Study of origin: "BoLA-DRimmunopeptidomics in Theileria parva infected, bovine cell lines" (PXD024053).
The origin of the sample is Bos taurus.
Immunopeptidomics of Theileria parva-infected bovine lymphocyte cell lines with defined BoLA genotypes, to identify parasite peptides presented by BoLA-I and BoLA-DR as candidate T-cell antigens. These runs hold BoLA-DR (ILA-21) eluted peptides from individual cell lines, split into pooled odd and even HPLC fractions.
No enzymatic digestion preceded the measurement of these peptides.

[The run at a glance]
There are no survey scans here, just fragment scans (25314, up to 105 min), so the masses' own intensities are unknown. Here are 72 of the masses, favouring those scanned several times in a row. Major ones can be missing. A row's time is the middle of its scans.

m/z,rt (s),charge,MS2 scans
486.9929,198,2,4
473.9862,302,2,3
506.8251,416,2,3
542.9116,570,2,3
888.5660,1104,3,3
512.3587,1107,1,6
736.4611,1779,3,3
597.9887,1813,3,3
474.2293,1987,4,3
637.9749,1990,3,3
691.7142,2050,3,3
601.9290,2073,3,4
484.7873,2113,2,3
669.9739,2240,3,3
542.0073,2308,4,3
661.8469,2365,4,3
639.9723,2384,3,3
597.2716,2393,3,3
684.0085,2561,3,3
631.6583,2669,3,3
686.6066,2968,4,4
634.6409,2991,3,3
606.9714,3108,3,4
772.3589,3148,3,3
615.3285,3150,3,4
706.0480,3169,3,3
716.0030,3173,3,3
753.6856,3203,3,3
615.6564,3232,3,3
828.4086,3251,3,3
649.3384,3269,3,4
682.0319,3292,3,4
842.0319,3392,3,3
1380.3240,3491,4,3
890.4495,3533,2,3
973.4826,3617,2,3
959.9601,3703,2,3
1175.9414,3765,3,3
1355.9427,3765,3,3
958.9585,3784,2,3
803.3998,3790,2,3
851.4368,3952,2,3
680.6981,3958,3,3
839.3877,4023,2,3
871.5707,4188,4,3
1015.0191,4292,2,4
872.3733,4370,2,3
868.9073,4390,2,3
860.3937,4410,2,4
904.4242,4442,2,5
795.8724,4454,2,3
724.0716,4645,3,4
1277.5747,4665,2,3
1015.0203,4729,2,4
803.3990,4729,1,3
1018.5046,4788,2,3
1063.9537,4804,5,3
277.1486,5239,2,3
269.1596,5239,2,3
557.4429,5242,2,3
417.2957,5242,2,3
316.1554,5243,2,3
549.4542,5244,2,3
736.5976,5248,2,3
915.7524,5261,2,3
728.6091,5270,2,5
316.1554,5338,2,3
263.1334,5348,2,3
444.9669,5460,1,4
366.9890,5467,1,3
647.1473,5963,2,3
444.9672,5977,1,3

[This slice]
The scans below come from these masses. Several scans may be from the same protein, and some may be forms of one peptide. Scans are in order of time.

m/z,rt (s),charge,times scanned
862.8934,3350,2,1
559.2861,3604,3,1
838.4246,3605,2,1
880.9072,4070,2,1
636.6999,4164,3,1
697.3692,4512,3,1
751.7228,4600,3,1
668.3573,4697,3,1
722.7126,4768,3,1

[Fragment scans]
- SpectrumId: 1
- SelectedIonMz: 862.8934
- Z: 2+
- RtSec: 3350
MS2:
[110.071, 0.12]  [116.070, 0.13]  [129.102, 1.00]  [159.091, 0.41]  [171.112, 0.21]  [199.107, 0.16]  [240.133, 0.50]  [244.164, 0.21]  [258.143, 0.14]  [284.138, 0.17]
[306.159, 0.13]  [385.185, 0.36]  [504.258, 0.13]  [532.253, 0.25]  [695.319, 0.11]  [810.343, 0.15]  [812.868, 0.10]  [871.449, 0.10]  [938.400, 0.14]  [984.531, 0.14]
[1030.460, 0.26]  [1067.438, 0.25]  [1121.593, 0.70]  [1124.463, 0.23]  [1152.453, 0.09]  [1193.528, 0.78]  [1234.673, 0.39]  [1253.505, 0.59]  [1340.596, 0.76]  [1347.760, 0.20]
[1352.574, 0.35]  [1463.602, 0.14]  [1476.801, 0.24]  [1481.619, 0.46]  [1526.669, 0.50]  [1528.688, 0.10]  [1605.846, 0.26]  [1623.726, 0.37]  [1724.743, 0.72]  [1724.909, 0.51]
Peptide call: TPWFYDQEGEVEKP
Reliability: confident
Peak annotations: [(1193.528, "y10"), (1340.596, "y11"), (1253.505, "b10"), (240.133, "internal EK-H2O"), (1526.669, "y12"), (1481.619, "b12"), (159.091, "imm(W)"), (1623.726, "y13"), (385.185, "b3"), (1352.574, "b11"), (1030.460, "y9"), (532.253, "b4"), (1067.438, "b8"), (1124.463, "b9"), (171.112, "a2"), (244.164, "y2"), (284.138, "internal PW"), (199.107, "b2"), (810.343, "b6"), (258.143, "internal EK"), (1463.602, "b12-H2O"), (938.400, "b7"), (504.258, "a4"), (116.070, "y1"), (695.319, "b5")]

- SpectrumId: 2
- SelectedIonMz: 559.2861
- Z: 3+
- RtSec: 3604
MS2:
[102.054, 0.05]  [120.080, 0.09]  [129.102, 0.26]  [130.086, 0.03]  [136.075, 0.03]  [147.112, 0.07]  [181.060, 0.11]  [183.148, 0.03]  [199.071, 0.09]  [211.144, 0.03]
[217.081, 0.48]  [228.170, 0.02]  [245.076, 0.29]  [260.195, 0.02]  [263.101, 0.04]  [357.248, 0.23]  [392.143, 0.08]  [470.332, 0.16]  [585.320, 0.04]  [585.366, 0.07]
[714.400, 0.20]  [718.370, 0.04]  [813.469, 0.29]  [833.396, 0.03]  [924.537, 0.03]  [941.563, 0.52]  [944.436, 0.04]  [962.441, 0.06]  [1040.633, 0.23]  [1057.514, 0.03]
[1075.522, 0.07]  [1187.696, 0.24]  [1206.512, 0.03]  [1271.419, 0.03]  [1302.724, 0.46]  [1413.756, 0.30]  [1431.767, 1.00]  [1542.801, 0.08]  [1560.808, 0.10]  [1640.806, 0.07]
Peptide call: DEEDFVKVEDLPLK
Reliability: confident
Peak annotations: [(1431.767, "y12"), (941.563, "y8"), (217.081, "a2"), (1302.724, "y11"), (1413.756, "y12-H2O"), (813.469, "y7"), (245.076, "b2"), (129.102, "y1-H2O"), (1187.696, "y10"), (357.248, "y3"), (1040.633, "y9"), (714.400, "y6"), (470.332, "y4"), (1560.808, "y13"), (120.080, "imm(F)"), (392.143, "internal EDF"), (1542.801, "y13-H2O"), (147.112, "y1"), (962.441, "b8"), (102.054, "imm(E)"), (263.101, "internal DF"), (944.436, "b8-H2O"), (924.537, "y8-NH3"), (1206.512, "b10"), (130.086, "y1-NH3"), (183.148, "internal LP-CO"), (211.144, "internal LP"), (260.195, "y2"), (228.170, "internal VK")]

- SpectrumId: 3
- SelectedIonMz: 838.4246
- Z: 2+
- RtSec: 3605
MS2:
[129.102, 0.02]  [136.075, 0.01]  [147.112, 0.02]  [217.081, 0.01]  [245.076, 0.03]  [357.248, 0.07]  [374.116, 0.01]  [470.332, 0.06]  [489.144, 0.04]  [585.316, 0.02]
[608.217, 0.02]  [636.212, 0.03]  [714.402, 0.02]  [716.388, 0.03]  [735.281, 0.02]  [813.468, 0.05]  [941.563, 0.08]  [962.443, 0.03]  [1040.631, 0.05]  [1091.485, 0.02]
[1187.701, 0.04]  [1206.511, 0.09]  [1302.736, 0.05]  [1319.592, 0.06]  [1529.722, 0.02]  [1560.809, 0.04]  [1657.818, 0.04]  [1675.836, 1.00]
Same neutral mass as scan 2, in a different charge state and at about the same time. Shared peaks include that scan's y4, y6, y7, y8, y9, y10, y11 and y13.
Peptide call: DEEDFVKVEDLPLK
Reliability: confident
Peak annotations: [(1675.836, "prec"), (1206.511, "b10"), (941.563, "y8"), (357.248, "y3"), (470.332, "y4"), (1319.592, "b11"), (1040.631, "y9"), (813.468, "y7"), (1302.736, "y11"), (1560.809, "y13"), (1187.701, "y10"), (489.144, "b4"), (636.212, "b5"), (716.388, "y12 2+"), (245.076, "b2"), (962.443, "b8"), (714.402, "y6"), (735.281, "b6"), (129.102, "y1-H2O"), (147.112, "y1"), (1091.485, "b9"), (1529.722, "b13"), (608.217, "a5"), (217.081, "a2"), (374.116, "b3")]

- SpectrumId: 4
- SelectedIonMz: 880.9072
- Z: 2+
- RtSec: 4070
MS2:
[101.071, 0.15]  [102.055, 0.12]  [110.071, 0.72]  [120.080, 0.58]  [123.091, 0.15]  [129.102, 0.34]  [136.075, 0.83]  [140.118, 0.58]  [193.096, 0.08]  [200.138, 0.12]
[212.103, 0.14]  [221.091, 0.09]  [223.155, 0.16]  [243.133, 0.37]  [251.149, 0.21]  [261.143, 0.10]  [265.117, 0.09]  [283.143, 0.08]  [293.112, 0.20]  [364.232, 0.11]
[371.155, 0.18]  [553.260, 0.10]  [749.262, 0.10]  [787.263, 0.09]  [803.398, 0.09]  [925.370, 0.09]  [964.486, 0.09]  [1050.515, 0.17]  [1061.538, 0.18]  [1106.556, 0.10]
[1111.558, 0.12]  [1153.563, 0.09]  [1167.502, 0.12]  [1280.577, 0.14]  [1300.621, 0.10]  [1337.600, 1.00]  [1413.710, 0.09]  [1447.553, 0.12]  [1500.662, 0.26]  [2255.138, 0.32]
Peptide call: DPGTSIKYSCDLGYEL
Reliability: fairly confident
Peak annotations: [(1337.600, "b13"), (136.075, "imm(Y)"), (243.133, "y2-H2O"), (1500.662, "b14"), (371.155, "b4"), (1280.577, "b12"), (102.055, "imm(E)"), (1167.502, "b11"), (261.143, "y2"), (553.260, "b6-H2O")]

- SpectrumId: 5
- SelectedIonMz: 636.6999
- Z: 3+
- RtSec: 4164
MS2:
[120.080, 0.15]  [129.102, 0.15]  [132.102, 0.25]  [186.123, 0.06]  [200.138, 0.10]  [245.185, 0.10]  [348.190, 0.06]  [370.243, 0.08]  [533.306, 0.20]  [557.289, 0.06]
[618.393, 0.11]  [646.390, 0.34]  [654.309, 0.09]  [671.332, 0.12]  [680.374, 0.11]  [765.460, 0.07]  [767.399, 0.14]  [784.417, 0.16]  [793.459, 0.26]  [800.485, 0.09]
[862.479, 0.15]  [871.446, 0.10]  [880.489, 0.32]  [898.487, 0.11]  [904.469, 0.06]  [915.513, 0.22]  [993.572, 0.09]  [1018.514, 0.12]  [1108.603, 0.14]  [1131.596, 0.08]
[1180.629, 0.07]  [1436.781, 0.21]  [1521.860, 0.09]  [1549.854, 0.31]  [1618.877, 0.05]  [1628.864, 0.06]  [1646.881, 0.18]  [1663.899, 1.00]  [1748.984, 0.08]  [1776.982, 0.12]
Peptide call: IGKAYIFSIDAKELNIL
Reliability: confident
Peak annotations: [(1663.899, "b15"), (646.390, "b6"), (880.489, "b8"), (1549.854, "b14"), (793.459, "b7"), (132.102, "y1"), (915.513, "y8"), (1436.781, "b13"), (533.306, "b5"), (1646.881, "b15-NH3"), (120.080, "imm(F)"), (862.479, "b8-H2O"), (1108.603, "b10"), (1776.982, "b16"), (898.487, "y8-NH3"), (618.393, "a6"), (245.185, "y2"), (200.138, "internal KA"), (993.572, "b9"), (800.485, "y7"), (1521.860, "a14"), (370.243, "b4"), (1748.984, "a16"), (765.460, "a7"), (186.123, "internal GK"), (348.190, "internal AYI")]

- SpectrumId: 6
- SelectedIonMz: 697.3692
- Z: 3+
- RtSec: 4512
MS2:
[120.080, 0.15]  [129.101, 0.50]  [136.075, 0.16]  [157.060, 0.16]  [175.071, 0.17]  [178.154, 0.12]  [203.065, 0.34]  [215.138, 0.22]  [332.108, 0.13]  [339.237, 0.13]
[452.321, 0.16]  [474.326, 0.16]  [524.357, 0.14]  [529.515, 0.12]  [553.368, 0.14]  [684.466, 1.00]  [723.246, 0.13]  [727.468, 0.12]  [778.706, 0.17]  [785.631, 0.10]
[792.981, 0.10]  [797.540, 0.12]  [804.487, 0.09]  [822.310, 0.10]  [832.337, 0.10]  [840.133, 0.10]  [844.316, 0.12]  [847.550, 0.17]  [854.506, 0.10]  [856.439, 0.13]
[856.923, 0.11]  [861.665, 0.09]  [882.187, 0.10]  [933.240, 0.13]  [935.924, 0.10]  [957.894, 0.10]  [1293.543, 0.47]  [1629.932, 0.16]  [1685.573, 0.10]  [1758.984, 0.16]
Peptide call: SDEEDFVKVEDLPLKLTI
Reliability: fairly confident
Peak annotations: [(684.466, "y6"), (1293.543, "b11"), (203.065, "b2"), (215.138, "y2-H2O"), (175.071, "a2"), (1758.984, "y15"), (452.321, "internal LPLK"), (1629.932, "y14"), (474.326, "y4"), (120.080, "imm(F)"), (553.368, "internal PLKLT"), (332.108, "b3"), (723.246, "b6"), (339.237, "internal PLK"), (797.540, "y7"), (822.310, "b7")]

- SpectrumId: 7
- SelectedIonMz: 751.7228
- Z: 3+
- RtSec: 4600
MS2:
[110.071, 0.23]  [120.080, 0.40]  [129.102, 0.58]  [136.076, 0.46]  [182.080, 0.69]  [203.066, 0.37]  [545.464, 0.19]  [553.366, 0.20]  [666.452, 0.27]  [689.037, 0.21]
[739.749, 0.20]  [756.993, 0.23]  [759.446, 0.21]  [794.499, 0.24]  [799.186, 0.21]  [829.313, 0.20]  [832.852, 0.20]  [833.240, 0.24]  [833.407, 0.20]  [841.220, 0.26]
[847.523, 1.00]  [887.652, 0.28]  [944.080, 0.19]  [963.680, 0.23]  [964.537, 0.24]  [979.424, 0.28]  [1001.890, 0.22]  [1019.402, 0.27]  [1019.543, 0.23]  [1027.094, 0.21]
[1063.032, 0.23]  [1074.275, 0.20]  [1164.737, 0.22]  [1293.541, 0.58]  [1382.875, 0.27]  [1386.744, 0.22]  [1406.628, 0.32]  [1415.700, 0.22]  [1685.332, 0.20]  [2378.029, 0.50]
Against scan 6, this peptide measures about 163.06 Da heavier. Shared peaks include that scan's b2 and b11. Shifted by that mass: that scan's y6 to 847.523 (y7 here).
Peptide call: SDEEDFVKVEDLPLKLTIY
Reliability: tentative
Peak annotations: [(847.523, "y7"), (182.080, "y1"), (1293.541, "b11"), (136.076, "imm(Y)"), (120.080, "imm(F)"), (203.066, "b2"), (1406.628, "b12"), (666.452, "internal PLKLTI"), (553.366, "internal PLKLT")]

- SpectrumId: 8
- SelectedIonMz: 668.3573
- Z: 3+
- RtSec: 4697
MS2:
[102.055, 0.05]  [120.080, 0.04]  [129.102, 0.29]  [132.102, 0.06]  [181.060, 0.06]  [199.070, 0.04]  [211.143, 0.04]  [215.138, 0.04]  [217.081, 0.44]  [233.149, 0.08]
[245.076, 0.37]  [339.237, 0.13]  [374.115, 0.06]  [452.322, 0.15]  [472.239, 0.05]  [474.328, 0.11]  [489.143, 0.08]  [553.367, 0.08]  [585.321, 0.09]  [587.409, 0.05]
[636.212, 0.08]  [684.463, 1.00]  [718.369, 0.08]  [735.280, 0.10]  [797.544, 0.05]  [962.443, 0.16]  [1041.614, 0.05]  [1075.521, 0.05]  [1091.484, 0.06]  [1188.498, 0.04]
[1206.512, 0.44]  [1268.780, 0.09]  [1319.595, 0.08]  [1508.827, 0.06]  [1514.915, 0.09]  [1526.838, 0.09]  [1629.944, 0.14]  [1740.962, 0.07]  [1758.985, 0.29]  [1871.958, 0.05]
Against scan 6, this peptide measures about 87.04 Da lighter. Recurring here: scan 6's y4, y6, y7, y14 and y15. Shifted by that mass: that scan's b3 to 245.076 (b2 here), b6 to 636.212 (b5 here), b7 to 735.280 (b6 here), b11 to 1206.512 (b10 here).
Peptide call: DEEDFVKVEDLPLKLTI
Reliability: confident
Peak annotations: [(684.463, "y6"), (1206.512, "b10"), (217.081, "a2"), (245.076, "b2"), (1758.985, "y15"), (962.443, "b8"), (452.322, "internal LPLK"), (1629.944, "y14"), (339.237, "internal PLK"), (474.328, "y4"), (735.280, "b6"), (1268.780, "y11"), (1514.915, "y13"), (489.143, "b4"), (1319.595, "b11"), (636.212, "b5"), (553.367, "internal PLKLT"), (233.149, "y2"), (1740.962, "y15-H2O"), (374.115, "b3"), (1091.484, "b9"), (132.102, "y1"), (797.544, "y7"), (102.055, "imm(E)"), (1871.958, "b16"), (472.239, "internal KVED"), (1041.614, "y9"), (587.409, "y5"), (120.080, "imm(F)"), (1188.498, "b10-H2O"), (211.143, "internal LP"), (215.138, "y2-H2O")]

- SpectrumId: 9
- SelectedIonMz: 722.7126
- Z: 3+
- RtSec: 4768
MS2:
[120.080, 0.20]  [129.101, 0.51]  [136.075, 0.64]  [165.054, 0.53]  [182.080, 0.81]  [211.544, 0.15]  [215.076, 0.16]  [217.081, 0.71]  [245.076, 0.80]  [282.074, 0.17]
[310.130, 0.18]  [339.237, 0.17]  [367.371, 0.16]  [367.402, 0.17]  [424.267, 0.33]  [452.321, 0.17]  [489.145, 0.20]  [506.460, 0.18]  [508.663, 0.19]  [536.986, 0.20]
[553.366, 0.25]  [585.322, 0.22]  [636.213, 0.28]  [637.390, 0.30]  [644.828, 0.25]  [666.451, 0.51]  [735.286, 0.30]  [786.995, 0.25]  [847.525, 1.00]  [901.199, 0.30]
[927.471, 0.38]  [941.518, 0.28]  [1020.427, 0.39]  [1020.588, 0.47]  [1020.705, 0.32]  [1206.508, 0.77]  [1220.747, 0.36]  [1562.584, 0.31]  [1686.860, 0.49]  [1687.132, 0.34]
Relative to scan 8, the neutral mass is about 163.07 Da heavier. The peaks in common include that scan's b2, b4, b5, b6 and b10. Shifted by that mass: that scan's y4 to 637.390 (y5 here), y6 to 847.525 (y7 here).
Peptide call: DEEDFVKVEDLPLKLTIY
Reliability: fairly confident
Peak annotations: [(847.525, "y7"), (182.080, "y1"), (245.076, "b2"), (1206.508, "b10"), (217.081, "a2"), (136.075, "imm(Y)"), (666.451, "internal PLKLTI"), (927.471, "b16-H2O 2+"), (424.267, "y7 2+"), (735.286, "b6"), (637.390, "y5"), (636.213, "b5"), (553.366, "internal PLKLT"), (120.080, "imm(F)"), (489.145, "b4"), (339.237, "internal PLK"), (452.321, "internal LPLK")]

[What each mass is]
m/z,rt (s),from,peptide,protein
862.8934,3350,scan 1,TPWFYDQEGEVEKP,PCM1
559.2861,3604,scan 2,DEEDFVKVEDLPLK,PCM1
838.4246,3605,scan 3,DEEDFVKVEDLPLK,PCM1
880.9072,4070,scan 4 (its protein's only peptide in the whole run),DPGTSIKYSCDLGYEL,CR2 (rests on one peptide)
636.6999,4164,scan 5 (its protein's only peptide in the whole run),IGKAYIFSIDAKELNIL,ITGA4 (rests on one peptide)
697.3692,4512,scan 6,SDEEDFVKVEDLPLKLTI,PCM1
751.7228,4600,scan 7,SDEEDFVKVEDLPLKLTIY (uncertain),"PCM1, if the peptide is right"
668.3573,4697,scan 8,DEEDFVKVEDLPLKLTI,PCM1
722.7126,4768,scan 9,DEEDFVKVEDLPLKLTIY,PCM1

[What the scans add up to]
- Scans 1, 2, 3, 6, 8 and 9: 5 peptides of Pericentriolar material 1 (PCM1, A0A3Q1LX22). These scans cover residues 1340-1353 and 2092-2110 of its 2158 residues. Scan 7 may belong here too.